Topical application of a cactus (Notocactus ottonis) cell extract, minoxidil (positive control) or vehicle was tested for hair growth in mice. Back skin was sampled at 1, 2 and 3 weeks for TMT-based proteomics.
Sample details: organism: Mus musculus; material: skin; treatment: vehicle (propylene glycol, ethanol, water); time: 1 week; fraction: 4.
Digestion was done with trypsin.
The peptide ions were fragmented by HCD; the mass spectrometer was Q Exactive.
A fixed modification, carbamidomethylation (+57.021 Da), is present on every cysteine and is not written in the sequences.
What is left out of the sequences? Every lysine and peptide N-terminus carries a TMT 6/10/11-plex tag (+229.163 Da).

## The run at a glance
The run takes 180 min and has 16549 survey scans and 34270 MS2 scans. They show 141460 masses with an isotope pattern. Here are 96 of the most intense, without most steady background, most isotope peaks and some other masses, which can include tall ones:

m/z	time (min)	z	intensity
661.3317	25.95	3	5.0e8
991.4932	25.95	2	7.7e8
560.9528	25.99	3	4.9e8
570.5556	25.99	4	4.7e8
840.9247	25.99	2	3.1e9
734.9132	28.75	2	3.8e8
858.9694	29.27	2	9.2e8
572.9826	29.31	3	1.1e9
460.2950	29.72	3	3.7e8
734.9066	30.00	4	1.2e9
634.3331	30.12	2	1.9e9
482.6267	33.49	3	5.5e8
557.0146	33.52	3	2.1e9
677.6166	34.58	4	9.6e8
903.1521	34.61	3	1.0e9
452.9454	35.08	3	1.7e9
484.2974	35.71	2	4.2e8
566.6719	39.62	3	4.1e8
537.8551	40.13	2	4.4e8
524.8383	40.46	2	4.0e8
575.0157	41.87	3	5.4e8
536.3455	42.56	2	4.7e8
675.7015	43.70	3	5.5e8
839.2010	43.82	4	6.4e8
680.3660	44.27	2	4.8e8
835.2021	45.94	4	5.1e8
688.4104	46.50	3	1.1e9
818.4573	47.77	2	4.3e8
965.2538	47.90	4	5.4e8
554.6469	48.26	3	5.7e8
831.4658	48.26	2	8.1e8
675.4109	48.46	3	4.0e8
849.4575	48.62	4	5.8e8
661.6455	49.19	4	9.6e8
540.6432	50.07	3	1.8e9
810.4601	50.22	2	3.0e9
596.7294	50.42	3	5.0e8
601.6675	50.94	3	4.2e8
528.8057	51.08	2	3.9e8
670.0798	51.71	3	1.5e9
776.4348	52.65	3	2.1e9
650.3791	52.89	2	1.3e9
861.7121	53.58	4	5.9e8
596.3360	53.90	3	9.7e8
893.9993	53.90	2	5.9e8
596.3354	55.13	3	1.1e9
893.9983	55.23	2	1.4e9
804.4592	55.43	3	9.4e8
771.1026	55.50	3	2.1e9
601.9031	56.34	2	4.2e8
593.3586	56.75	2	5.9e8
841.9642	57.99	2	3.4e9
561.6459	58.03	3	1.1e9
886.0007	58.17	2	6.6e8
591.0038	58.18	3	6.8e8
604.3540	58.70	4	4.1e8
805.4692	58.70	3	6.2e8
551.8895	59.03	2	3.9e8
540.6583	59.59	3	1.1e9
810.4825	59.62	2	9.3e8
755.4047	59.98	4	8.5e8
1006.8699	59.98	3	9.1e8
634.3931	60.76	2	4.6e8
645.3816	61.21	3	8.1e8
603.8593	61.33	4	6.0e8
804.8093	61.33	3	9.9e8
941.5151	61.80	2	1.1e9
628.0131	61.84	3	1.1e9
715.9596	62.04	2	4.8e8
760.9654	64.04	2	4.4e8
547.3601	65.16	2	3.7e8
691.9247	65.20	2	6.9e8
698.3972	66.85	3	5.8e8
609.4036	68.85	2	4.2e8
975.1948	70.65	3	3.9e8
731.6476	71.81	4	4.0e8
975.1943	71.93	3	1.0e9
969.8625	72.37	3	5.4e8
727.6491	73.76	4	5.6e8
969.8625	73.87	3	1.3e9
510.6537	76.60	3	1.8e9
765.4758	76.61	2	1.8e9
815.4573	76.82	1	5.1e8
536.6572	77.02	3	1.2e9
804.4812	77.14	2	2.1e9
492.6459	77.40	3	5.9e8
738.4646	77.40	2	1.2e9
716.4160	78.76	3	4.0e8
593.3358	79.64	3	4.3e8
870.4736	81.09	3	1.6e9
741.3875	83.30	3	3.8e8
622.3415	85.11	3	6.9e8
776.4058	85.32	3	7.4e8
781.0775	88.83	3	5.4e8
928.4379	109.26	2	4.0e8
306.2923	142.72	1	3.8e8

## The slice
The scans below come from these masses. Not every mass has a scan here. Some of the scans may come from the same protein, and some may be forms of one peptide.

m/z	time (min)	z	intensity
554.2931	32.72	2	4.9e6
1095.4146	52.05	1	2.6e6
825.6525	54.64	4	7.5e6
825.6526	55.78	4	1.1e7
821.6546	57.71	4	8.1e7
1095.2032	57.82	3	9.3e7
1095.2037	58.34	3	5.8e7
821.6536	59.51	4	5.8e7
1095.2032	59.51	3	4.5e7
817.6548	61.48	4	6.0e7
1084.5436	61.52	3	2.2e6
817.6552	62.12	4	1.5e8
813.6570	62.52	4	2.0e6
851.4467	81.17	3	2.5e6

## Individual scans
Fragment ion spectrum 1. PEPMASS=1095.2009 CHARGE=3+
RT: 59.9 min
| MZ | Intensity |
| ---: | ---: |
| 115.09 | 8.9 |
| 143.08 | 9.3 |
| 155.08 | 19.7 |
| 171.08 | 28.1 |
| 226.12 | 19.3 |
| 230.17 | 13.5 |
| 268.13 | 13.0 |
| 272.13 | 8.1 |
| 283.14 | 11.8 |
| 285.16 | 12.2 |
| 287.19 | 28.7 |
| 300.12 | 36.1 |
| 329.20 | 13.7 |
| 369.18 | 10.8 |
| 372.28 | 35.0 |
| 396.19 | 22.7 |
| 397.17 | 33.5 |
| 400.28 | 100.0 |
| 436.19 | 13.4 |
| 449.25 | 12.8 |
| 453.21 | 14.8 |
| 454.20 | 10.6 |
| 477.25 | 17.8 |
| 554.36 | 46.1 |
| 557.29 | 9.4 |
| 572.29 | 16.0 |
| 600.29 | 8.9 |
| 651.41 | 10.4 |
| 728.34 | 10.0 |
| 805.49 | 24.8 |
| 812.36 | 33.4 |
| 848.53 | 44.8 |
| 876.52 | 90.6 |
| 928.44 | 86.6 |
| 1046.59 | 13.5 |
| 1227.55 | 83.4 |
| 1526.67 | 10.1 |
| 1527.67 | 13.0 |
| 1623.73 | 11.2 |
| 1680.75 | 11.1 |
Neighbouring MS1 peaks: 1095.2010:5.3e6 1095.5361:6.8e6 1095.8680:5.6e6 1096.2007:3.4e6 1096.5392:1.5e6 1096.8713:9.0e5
Leading candidate: GLPGPPGAP[+15.9949]GPQGFQGPP[+15.9949]GEP[+15.9949]GEP[+15.9949]GGSGPMGPR (confidence 0.40)
Peaks accounted for: 400.28 b2 | 876.52 b8 | 928.44 y10 | 1227.55 y13 | 554.36 b4 | 848.53 a8 | 300.12 internal P[+15.9949]GE | 372.28 a2 | 397.17 internal PP[+15.9949]GE | 812.36 y17++ | 287.19 b1 | 171.08 internal P[+15.9949]G | 805.49 b7 | 396.19 internal P[+15.9949]GPQ | 155.08 internal PG | 226.12 internal PQ | 477.25 internal PGPPGA | 453.21 internal P[+15.9949]GPQG | 329.20 y3 | 230.17 intact tag | 1046.59 b10 | 268.13 internal P[+15.9949]GP | 1527.67 y16 13C | 283.14 internal GPQ | 1623.73 y17 | 1680.75 y18 | 651.41 b5 | 1526.67 y16 | 557.29 y5 | 143.08 internal P[+15.9949]G-CO

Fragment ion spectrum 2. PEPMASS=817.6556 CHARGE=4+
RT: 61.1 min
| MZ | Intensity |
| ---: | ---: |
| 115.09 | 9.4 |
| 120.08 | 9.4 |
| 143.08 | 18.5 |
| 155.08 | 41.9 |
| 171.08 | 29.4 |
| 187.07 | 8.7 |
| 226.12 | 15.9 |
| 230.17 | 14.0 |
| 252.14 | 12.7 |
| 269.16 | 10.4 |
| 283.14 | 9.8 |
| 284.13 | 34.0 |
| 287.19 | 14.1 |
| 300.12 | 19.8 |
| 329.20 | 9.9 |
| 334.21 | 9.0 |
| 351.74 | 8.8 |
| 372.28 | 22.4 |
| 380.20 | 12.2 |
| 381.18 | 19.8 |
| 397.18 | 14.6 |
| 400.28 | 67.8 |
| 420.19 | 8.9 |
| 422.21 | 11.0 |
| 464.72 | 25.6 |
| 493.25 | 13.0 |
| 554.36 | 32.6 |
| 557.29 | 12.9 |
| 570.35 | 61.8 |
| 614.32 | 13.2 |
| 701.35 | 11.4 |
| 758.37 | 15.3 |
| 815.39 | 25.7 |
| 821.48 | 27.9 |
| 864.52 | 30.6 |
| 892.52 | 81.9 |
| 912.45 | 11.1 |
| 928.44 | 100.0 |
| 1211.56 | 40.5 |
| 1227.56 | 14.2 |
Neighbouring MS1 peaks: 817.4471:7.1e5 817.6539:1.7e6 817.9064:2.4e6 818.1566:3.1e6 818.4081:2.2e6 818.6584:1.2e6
Leading candidate: GLP[+15.9949]GPPGAP[+15.9949]GPQGFQGPPGEPGEP[+15.9949]GGSGPMGPR (confidence 0.20); else GLP[+15.9949]GPPGAPGPQGFQGPP[+15.9949]GEPGEP[+15.9949]GGSGPMGPR (confidence 0.15)
Peaks accounted for, assuming the first: 928.44 y10 | 892.52 b8 | 400.28 b2 | 570.35 b4 | 155.08 internal GP | 1211.56 y13 | 284.13 internal PGE | 864.52 a8 | 171.08 internal P[+15.9949]G | 821.48 b7 | 815.39 y9 | 464.72 y10++ | 372.28 a2 | 300.12 internal GEP[+15.9949] | 381.18 internal PPGE | 143.08 internal P[+15.9949]G-CO | 226.12 internal PQ | 758.37 y8 | 397.18 internal PGEP[+15.9949] | 287.19 b1 | 230.17 intact tag | 614.32 y6 | 493.25 internal P[+15.9949]GPPGA | 557.29 y5 | 252.14 internal GPP | 380.20 internal QGPP | 701.35 y7 | 422.21 internal P[+15.9949]GPPG | 329.20 y3 | 283.14 internal GPQ | 120.08 F immonium | 187.07 internal GE

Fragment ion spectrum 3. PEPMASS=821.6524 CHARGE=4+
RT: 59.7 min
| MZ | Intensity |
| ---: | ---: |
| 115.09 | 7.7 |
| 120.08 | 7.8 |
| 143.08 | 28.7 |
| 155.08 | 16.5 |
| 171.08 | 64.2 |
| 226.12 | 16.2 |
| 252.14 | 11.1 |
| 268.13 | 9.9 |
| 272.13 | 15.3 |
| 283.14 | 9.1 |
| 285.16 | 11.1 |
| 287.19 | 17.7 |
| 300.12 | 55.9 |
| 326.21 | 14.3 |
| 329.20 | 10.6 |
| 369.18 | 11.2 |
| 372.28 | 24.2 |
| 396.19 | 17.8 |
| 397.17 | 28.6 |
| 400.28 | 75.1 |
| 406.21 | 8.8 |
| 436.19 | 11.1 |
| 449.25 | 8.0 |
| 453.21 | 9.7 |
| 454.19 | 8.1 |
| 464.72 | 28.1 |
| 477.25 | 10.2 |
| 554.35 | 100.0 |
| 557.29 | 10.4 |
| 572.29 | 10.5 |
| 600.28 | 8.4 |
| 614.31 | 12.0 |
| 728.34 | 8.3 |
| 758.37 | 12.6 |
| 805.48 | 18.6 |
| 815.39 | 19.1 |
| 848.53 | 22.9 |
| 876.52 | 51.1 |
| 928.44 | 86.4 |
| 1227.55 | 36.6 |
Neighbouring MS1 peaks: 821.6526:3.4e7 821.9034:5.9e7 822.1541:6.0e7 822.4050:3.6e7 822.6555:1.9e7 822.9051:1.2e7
Leading candidate: GLPGPPGAP[+15.9949]GPQGFQGPP[+15.9949]GEP[+15.9949]GEP[+15.9949]GGSGPMGPR (confidence 0.30)
Peaks accounted for: 554.35 b4 | 928.44 y10 | 400.28 b2 | 171.08 internal P[+15.9949]G | 300.12 internal P[+15.9949]GE | 876.52 b8 | 1227.55 y13 | 143.08 internal P[+15.9949]G-CO | 397.17 internal PP[+15.9949]GE | 464.72 y10++ | 372.28 a2 | 848.53 a8 | 815.39 y9 | 805.48 b7 | 396.19 internal P[+15.9949]GPQ | 287.19 b1 | 155.08 internal PG | 226.12 internal PQ | 758.37 y8 | 614.31 y6 | 252.14 internal PGP | 329.20 y3 | 557.29 y5 | 477.25 internal PGPPGA | 268.13 internal P[+15.9949]GP | 453.21 internal P[+15.9949]GPQG | 283.14 internal GPQ | 406.21 internal PGPPG | 600.28 internal P[+15.9949]GPQGF | 120.08 F immonium

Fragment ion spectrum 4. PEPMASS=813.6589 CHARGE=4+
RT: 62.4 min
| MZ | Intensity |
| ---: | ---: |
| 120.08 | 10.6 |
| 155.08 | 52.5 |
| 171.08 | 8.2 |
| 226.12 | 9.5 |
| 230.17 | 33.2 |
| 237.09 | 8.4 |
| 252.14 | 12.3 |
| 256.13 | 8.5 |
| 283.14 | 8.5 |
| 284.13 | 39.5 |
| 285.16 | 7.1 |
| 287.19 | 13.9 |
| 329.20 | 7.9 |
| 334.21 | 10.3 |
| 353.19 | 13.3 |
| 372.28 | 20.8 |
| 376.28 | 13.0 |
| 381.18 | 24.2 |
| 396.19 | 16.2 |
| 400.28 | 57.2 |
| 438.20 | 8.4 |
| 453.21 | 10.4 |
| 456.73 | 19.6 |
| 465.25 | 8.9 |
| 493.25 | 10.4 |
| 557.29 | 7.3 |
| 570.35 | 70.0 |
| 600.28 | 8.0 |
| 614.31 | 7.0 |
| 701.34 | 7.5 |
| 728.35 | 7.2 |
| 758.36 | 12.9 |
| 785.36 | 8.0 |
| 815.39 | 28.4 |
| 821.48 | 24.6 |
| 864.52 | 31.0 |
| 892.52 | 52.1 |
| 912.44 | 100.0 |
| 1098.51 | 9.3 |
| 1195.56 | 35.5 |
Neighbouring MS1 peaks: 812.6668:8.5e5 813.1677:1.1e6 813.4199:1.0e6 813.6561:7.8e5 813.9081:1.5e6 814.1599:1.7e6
Leading candidate: GLP[+15.9949]GPPGAP[+15.9949]GPQGFQGPPGEPGEPGGSGPMGPR (confidence 0.20); else GLP[+15.9949]GPPGAPGPQGFQGPP[+15.9949]GEPGEPGGSGPMGPR (confidence 0.15)
Peaks accounted for, assuming the first: 912.44 y10 | 570.35 b4 | 400.28 b2 | 155.08 internal GP | 892.52 b8 | 284.13 internal PGE | 1195.56 y13 | 230.17 intact tag | 864.52 a8 | 815.39 y9 | 821.48 b7 | 381.18 internal PPGE | 372.28 a2 | 456.73 y10++ | 396.19 internal P[+15.9949]GPQ | 287.19 b1 | 758.36 y8 | 252.14 internal GPP | 120.08 F immonium | 453.21 internal P[+15.9949]GPQG | 493.25 internal P[+15.9949]GPPGA | 226.12 internal PQ | 1098.51 y12 | 283.14 internal GPQ | 438.20 internal PGEPG | 171.08 internal P[+15.9949]G | 600.28 internal P[+15.9949]GPQGF | 329.20 y3 | 701.34 y7 | 557.29 y5 | 614.31 y6

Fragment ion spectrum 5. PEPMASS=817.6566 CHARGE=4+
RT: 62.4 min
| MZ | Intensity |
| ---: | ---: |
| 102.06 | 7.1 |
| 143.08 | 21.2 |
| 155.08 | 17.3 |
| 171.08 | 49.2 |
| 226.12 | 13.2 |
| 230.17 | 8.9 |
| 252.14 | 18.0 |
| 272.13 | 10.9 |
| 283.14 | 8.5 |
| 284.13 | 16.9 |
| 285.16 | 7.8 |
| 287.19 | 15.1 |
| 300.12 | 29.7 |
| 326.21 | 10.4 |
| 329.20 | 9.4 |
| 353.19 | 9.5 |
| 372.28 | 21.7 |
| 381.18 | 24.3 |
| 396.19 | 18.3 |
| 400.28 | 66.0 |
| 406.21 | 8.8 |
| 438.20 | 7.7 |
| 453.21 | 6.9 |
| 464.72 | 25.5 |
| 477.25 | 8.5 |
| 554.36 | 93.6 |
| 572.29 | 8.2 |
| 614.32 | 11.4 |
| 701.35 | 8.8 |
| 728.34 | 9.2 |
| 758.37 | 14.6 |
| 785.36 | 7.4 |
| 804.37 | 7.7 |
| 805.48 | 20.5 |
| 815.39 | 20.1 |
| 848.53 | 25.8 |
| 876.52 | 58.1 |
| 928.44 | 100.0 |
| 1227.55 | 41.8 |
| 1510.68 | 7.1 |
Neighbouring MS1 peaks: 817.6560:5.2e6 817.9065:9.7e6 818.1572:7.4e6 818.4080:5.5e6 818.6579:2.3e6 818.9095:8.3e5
Leading candidate: GLPGPPGAP[+15.9949]GPQGFQGPPGEP[+15.9949]GEP[+15.9949]GGSGPMGPR (confidence 0.30)
Peaks accounted for: 928.44 y10 | 554.36 b4 | 400.28 b2 | 876.52 b8 | 171.08 internal P[+15.9949]G | 1227.55 y13 | 300.12 internal GEP[+15.9949] | 848.53 a8 | 464.72 y10++ | 381.18 internal PPGE | 372.28 a2 | 143.08 internal P[+15.9949]G-CO | 805.48 b7 | 815.39 y9 | 396.19 internal P[+15.9949]GPQ | 252.14 internal PGP | 155.08 internal PG | 284.13 internal PGE | 287.19 b1 | 758.37 y8 | 226.12 internal PQ | 614.32 y6 | 329.20 y3 | 230.17 intact tag | 701.35 y7 | 406.21 internal PGPPG | 283.14 internal GPQ | 477.25 internal PGPPGA | 804.37 y17++ | 102.06 E immonium | 1510.68 y16 | 453.21 internal P[+15.9949]GPQG

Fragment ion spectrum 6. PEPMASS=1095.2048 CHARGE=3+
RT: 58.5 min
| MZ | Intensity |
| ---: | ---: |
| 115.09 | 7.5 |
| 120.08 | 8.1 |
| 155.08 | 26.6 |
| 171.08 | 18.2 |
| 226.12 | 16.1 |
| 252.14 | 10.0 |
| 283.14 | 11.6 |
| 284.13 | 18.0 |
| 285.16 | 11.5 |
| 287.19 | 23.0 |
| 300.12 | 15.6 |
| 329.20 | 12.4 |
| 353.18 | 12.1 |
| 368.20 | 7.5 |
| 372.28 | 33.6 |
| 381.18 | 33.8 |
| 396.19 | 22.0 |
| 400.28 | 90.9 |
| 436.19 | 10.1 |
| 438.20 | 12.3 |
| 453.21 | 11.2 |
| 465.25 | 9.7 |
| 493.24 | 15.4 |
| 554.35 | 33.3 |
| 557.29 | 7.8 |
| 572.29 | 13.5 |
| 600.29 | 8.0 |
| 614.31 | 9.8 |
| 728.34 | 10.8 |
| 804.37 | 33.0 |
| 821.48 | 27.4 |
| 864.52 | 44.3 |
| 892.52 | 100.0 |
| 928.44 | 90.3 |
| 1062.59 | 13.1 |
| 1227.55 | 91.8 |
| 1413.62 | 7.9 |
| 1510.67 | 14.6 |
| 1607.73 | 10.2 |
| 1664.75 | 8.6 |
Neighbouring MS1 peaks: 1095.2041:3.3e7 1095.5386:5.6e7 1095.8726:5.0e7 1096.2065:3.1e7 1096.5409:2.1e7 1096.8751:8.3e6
Leading candidate: GLPGPP[+15.9949]GAP[+15.9949]GPQGFQGPPGEP[+15.9949]GEP[+15.9949]GGSGPMGPR (confidence 0.35)
Peaks accounted for: 892.52 b8 | 1227.55 y13 | 400.28 b2 | 928.44 y10 | 864.52 a8 | 381.18 internal PPGE | 372.28 a2 | 554.35 b4 | 804.37 y17++ | 821.48 b7 | 155.08 internal PG | 287.19 b1 | 396.19 internal P[+15.9949]GPQ | 171.08 internal P[+15.9949]G | 284.13 internal PGE | 226.12 internal PQ | 300.12 internal GEP[+15.9949] | 493.24 internal PGPP[+15.9949]GA | 1510.67 y16 | 1062.59 b10 | 329.20 y3 | 283.14 internal GPQ | 453.21 internal P[+15.9949]GPQG | 1607.73 y17 | 252.14 internal PGP | 614.31 y6 | 1664.75 y18 | 120.08 F immonium | 600.29 internal P[+15.9949]GPQGF | 1413.62 y15 | 557.29 y5

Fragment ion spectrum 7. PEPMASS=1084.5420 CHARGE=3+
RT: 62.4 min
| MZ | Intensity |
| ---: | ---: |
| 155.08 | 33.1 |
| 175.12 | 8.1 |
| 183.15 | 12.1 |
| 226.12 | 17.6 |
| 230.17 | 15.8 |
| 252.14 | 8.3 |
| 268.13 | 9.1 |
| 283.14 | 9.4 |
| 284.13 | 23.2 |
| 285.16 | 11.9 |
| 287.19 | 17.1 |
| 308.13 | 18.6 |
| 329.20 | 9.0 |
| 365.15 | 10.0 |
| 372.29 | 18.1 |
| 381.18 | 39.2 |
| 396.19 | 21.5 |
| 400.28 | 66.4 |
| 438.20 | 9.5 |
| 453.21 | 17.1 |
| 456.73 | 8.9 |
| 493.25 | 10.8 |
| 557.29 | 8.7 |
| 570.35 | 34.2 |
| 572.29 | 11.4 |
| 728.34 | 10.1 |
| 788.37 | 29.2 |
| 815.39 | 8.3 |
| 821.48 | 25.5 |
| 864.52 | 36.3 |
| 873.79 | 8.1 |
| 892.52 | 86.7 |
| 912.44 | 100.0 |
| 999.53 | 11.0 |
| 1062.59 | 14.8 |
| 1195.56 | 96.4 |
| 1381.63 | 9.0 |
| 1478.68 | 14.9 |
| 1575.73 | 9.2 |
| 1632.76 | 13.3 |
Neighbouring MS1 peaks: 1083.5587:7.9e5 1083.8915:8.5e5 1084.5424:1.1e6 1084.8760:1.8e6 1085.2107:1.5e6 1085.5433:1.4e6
Leading candidate: GLP[+15.9949]GPPGAP[+15.9949]GPQGFQGPPGEPGEPGGSGPMGPR (confidence 0.70)
Peaks accounted for: 912.44 y10 | 1195.56 y13 | 892.52 b8 | 400.28 b2 | 381.18 internal PPGE | 864.52 a8 | 570.35 b4 | 155.08 internal GP | 788.37 y17++ | 821.48 b7 | 284.13 internal PGE | 396.19 internal P[+15.9949]GPQ | 372.29 a2 | 226.12 internal PQ | 287.19 b1 | 453.21 internal P[+15.9949]GPQG | 230.17 intact tag | 1478.68 y16 | 1062.59 b10 | 1632.76 y18 | 493.25 internal P[+15.9949]GPPGA | 438.20 internal PGEPG | 283.14 internal GPQ | 1575.73 y17 | 268.13 internal P[+15.9949]GP | 329.20 y3 | 1381.63 y15 | 456.73 y10++ | 557.29 y5 | 815.39 y9 | 252.14 internal GPP | 175.12 y1

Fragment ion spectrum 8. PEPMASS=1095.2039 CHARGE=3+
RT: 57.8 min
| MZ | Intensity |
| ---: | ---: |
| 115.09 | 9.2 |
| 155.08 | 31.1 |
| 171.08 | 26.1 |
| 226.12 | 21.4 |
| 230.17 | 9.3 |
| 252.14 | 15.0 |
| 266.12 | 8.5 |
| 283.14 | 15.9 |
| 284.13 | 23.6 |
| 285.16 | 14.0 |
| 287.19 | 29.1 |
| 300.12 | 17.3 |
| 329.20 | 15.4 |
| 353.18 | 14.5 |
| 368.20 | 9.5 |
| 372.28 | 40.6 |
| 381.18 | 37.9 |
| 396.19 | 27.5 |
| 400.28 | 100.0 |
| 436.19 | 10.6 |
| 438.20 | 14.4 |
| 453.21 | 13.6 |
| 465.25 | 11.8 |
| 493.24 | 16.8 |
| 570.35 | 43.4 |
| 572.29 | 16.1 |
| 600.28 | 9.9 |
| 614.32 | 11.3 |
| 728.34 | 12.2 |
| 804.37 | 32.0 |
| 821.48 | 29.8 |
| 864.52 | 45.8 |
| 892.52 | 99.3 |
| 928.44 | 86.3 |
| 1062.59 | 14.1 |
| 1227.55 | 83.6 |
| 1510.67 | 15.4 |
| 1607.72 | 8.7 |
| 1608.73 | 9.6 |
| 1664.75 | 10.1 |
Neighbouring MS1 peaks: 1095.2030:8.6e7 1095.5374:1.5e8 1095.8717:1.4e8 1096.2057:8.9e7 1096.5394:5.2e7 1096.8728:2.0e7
Leading candidate: GLP[+15.9949]GPPGAP[+15.9949]GPQGFQGPPGEP[+15.9949]GEP[+15.9949]GGSGPMGPR (confidence 0.35)
Peaks accounted for: 400.28 b2 | 892.52 b8 | 928.44 y10 | 1227.55 y13 | 864.52 a8 | 570.35 b4 | 372.28 a2 | 381.18 internal PPGE | 804.37 y17++ | 155.08 internal GP | 821.48 b7 | 287.19 b1 | 396.19 internal P[+15.9949]GPQ | 171.08 internal P[+15.9949]G | 284.13 internal PGE | 226.12 internal PQ | 300.12 internal GEP[+15.9949] | 493.24 internal P[+15.9949]GPPGA | 283.14 internal GPQ | 1510.67 y16 | 329.20 y3 | 252.14 internal GPP | 1062.59 b10 | 453.21 internal P[+15.9949]GPQG | 614.32 y6 | 1664.75 y18 | 600.28 internal P[+15.9949]GPQGF | 1608.73 y17 13C | 230.17 intact tag | 1607.72 y17 | 266.12 internal PGE-H2O

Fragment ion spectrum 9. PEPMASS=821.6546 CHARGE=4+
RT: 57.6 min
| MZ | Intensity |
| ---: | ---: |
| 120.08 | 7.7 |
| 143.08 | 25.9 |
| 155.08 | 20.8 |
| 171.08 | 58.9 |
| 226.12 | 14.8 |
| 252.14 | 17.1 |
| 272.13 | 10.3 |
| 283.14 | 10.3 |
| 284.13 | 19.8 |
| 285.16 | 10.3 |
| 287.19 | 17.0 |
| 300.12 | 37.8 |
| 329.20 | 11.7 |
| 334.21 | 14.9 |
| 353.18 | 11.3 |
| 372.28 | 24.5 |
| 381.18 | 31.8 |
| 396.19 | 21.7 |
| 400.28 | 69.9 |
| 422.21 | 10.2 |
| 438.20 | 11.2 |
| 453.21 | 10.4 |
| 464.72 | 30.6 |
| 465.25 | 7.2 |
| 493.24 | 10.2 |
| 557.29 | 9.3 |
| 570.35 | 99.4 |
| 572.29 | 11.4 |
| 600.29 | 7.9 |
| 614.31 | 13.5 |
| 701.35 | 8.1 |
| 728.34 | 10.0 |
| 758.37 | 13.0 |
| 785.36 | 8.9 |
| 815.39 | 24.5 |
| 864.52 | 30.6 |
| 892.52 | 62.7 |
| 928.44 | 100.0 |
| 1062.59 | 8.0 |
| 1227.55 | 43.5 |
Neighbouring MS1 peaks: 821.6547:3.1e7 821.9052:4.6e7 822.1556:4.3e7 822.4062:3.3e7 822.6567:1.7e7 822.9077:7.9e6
Leading candidate: GLP[+15.9949]GPPGAP[+15.9949]GPQGFQGPPGEP[+15.9949]GEP[+15.9949]GGSGPMGPR (confidence 0.35)
Peaks accounted for: 928.44 y10 | 570.35 b4 | 400.28 b2 | 892.52 b8 | 171.08 internal P[+15.9949]G | 1227.55 y13 | 300.12 internal GEP[+15.9949] | 381.18 internal PPGE | 864.52 a8 | 464.72 y10++ | 143.08 internal P[+15.9949]G-CO | 372.28 a2 | 815.39 y9 | 396.19 internal P[+15.9949]GPQ | 155.08 internal GP | 284.13 internal PGE | 252.14 internal GPP | 287.19 b1 | 226.12 internal PQ | 614.31 y6 | 758.37 y8 | 329.20 y3 | 453.21 internal P[+15.9949]GPQG | 283.14 internal GPQ | 422.21 internal P[+15.9949]GPPG | 493.24 internal P[+15.9949]GPPGA | 557.29 y5 | 701.35 y7 | 1062.59 b10 | 600.29 internal P[+15.9949]GPQGF | 120.08 F immonium

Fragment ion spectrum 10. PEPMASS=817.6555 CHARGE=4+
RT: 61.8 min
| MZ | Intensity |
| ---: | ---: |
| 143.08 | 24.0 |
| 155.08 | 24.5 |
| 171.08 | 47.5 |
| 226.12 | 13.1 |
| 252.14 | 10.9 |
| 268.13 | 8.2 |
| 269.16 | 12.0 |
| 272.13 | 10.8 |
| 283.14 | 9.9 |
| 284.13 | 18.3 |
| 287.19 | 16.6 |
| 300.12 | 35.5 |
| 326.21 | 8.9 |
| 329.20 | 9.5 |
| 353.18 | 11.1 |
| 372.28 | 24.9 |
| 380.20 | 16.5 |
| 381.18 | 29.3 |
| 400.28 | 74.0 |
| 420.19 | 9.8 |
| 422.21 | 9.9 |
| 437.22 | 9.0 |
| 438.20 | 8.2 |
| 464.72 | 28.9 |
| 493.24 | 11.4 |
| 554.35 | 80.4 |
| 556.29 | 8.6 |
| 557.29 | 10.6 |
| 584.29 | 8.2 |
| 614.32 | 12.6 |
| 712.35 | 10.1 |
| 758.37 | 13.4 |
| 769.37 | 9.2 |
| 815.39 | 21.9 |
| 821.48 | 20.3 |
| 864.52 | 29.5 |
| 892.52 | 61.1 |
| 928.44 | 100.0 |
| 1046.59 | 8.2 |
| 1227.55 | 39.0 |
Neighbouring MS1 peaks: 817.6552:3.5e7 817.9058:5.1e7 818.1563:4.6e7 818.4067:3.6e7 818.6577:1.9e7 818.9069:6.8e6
Leading candidate: GLPGPP[+15.9949]GAPGPQGFQGPPGEP[+15.9949]GEP[+15.9949]GGSGPMGPR (confidence 0.35)
Peaks accounted for: 928.44 y10 | 554.35 b4 | 400.28 b2 | 892.52 b8 | 171.08 internal P[+15.9949]G | 1227.55 y13 | 300.12 internal GEP[+15.9949] | 864.52 a8 | 381.18 internal PPGE | 464.72 y10++ | 372.28 a2 | 155.08 internal PG | 143.08 internal P[+15.9949]G-CO | 815.39 y9 | 821.48 b7 | 284.13 internal PGE | 287.19 b1 | 380.20 internal PGPQ | 758.37 y8 | 226.12 internal PQ | 614.32 y6 | 493.24 internal PGPP[+15.9949]GA | 252.14 internal PGP | 557.29 y5 | 283.14 internal GPQ | 422.21 internal PGPP[+15.9949]G | 329.20 y3 | 437.22 internal PGPQG | 1046.59 b10 | 268.13 internal GPP[+15.9949] | 584.29 internal PGPQGF

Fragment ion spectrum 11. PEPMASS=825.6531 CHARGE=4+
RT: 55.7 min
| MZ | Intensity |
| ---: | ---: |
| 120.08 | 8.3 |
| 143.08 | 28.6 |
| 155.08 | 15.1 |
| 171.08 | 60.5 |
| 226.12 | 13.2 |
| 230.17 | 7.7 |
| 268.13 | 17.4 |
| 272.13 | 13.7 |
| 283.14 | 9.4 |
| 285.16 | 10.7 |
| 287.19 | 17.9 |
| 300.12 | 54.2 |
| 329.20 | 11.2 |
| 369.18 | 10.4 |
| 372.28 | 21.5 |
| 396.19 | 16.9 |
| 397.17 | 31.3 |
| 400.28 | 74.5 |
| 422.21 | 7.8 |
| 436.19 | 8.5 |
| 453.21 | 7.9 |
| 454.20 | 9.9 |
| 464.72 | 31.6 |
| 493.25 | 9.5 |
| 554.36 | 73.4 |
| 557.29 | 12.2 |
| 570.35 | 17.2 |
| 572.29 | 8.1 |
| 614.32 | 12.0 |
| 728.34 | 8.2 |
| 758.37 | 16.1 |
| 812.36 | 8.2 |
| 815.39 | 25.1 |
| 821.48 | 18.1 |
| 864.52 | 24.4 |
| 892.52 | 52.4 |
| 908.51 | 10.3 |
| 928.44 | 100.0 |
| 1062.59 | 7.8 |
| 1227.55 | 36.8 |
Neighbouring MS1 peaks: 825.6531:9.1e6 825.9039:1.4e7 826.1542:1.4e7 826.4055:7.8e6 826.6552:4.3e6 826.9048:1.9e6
Leading candidate: GLPGPP[+15.9949]GAP[+15.9949]GPQGFQGPP[+15.9949]GEP[+15.9949]GEP[+15.9949]GGSGPMGPR (confidence 0.25); else GLP[+15.9949]GPPGAP[+15.9949]GPQGFQGPP[+15.9949]GEP[+15.9949]GEP[+15.9949]GGSGPMGPR (confidence 0.10)
Peaks accounted for, assuming the first: 928.44 y10 | 400.28 b2 | 554.36 b4 | 171.08 internal P[+15.9949]G | 300.12 internal P[+15.9949]GE | 892.52 b8 | 1227.55 y13 | 464.72 y10++ | 397.17 internal PP[+15.9949]GE | 143.08 internal P[+15.9949]G-CO | 815.39 y9 | 864.52 a8 | 372.28 a2 | 821.48 b7 | 287.19 b1 | 268.13 internal GPP[+15.9949] | 396.19 internal P[+15.9949]GPQ | 758.37 y8 | 155.08 internal PG | 226.12 internal PQ | 557.29 y5 | 614.32 y6 | 329.20 y3 | 493.25 internal PGPP[+15.9949]GA | 283.14 internal GPQ | 120.08 F immonium | 812.36 y17++ | 453.21 internal P[+15.9949]GPQG | 422.21 internal PGPP[+15.9949]G | 1062.59 b10 | 230.17 intact tag

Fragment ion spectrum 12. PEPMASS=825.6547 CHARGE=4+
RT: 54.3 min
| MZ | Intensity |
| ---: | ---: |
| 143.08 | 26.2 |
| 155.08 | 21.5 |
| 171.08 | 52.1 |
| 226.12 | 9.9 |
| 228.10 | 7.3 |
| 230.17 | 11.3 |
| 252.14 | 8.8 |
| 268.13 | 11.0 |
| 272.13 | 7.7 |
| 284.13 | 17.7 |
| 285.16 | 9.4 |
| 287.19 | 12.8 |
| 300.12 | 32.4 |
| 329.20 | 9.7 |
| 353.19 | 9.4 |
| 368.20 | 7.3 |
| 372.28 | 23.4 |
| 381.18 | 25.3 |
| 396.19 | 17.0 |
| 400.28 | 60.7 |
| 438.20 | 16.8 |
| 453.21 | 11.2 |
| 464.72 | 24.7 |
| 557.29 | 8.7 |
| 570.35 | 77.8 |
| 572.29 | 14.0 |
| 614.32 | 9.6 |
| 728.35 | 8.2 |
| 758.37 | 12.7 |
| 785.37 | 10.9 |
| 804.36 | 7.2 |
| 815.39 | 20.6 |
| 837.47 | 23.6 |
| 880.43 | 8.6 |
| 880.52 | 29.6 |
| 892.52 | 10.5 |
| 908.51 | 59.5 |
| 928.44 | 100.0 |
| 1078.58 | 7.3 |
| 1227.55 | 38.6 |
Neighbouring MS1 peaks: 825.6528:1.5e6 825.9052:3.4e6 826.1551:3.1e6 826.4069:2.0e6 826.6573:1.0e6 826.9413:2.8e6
Leading candidate: GLP[+15.9949]GPP[+15.9949]GAP[+15.9949]GPQGFQGPPGEP[+15.9949]GEP[+15.9949]GGSGPMGPR (confidence 0.35)
Peaks accounted for: 928.44 y10 | 570.35 b4 | 400.28 b2 | 908.51 b8 | 171.08 internal P[+15.9949]G | 1227.55 y13 | 300.12 internal GEP[+15.9949] | 880.52 a8 | 143.08 internal P[+15.9949]G-CO | 381.18 internal P[+15.9949]GPP[+15.9949] | 464.72 y10++ | 837.47 b7 | 372.28 a2 | 155.08 internal GP | 815.39 y9 | 284.13 internal PGE | 396.19 internal P[+15.9949]GPQ | 438.20 internal P[+15.9949]GPP[+15.9949]G | 287.19 b1 | 758.37 y8 | 230.17 intact tag | 453.21 internal P[+15.9949]GPQG | 268.13 internal P[+15.9949]GP | 226.12 internal PQ | 329.20 y3 | 614.32 y6 | 252.14 internal GPP | 557.29 y5 | 228.10 internal P[+15.9949]GG | 1078.58 b10 | 804.36 y17++

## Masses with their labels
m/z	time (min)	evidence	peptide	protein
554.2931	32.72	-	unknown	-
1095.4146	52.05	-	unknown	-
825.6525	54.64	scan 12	GLP[+15.9949]GPP[+15.9949]GAP[+15.9949]GPQGFQGPPGEP[+15.9949]GEP[+15.9949]GGSGPMGPR (only a guess)	Col1a1, if the peptide is right
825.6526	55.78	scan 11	GLPGPP[+15.9949]GAP[+15.9949]GPQGFQGPP[+15.9949]GEP[+15.9949]GEP[+15.9949]GGSGPMGPR (only a guess)	Col1a1, if the peptide is right
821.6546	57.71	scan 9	GLP[+15.9949]GPPGAP[+15.9949]GPQGFQGPPGEP[+15.9949]GEP[+15.9949]GGSGPMGPR (only a guess)	Col1a1, if the peptide is right
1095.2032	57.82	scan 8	GLP[+15.9949]GPPGAP[+15.9949]GPQGFQGPPGEP[+15.9949]GEP[+15.9949]GGSGPMGPR (only a guess)	Col1a1, if the peptide is right
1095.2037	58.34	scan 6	GLPGPP[+15.9949]GAP[+15.9949]GPQGFQGPPGEP[+15.9949]GEP[+15.9949]GGSGPMGPR (only a guess)	Col1a1, if the peptide is right
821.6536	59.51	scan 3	GLPGPPGAP[+15.9949]GPQGFQGPP[+15.9949]GEP[+15.9949]GEP[+15.9949]GGSGPMGPR (only a guess)	Col1a1, if the peptide is right
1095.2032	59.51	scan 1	GLPGPPGAP[+15.9949]GPQGFQGPP[+15.9949]GEP[+15.9949]GEP[+15.9949]GGSGPMGPR (only a guess)	Col1a1, if the peptide is right
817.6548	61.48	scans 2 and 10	GLPGPP[+15.9949]GAPGPQGFQGPPGEP[+15.9949]GEP[+15.9949]GGSGPMGPR (only a guess)	Col1a1, if the peptide is right
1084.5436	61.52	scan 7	GLP[+15.9949]GPPGAP[+15.9949]GPQGFQGPPGEPGEPGGSGPMGPR (uncertain)	Col1a1, if the peptide is right
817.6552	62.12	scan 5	GLPGPPGAP[+15.9949]GPQGFQGPPGEP[+15.9949]GEP[+15.9949]GGSGPMGPR (only a guess)	Col1a1, if the peptide is right
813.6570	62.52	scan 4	GLP[+15.9949]GPPGAP[+15.9949]GPQGFQGPPGEPGEPGGSGPMGPR (only a guess)	Col1a1, if the peptide is right
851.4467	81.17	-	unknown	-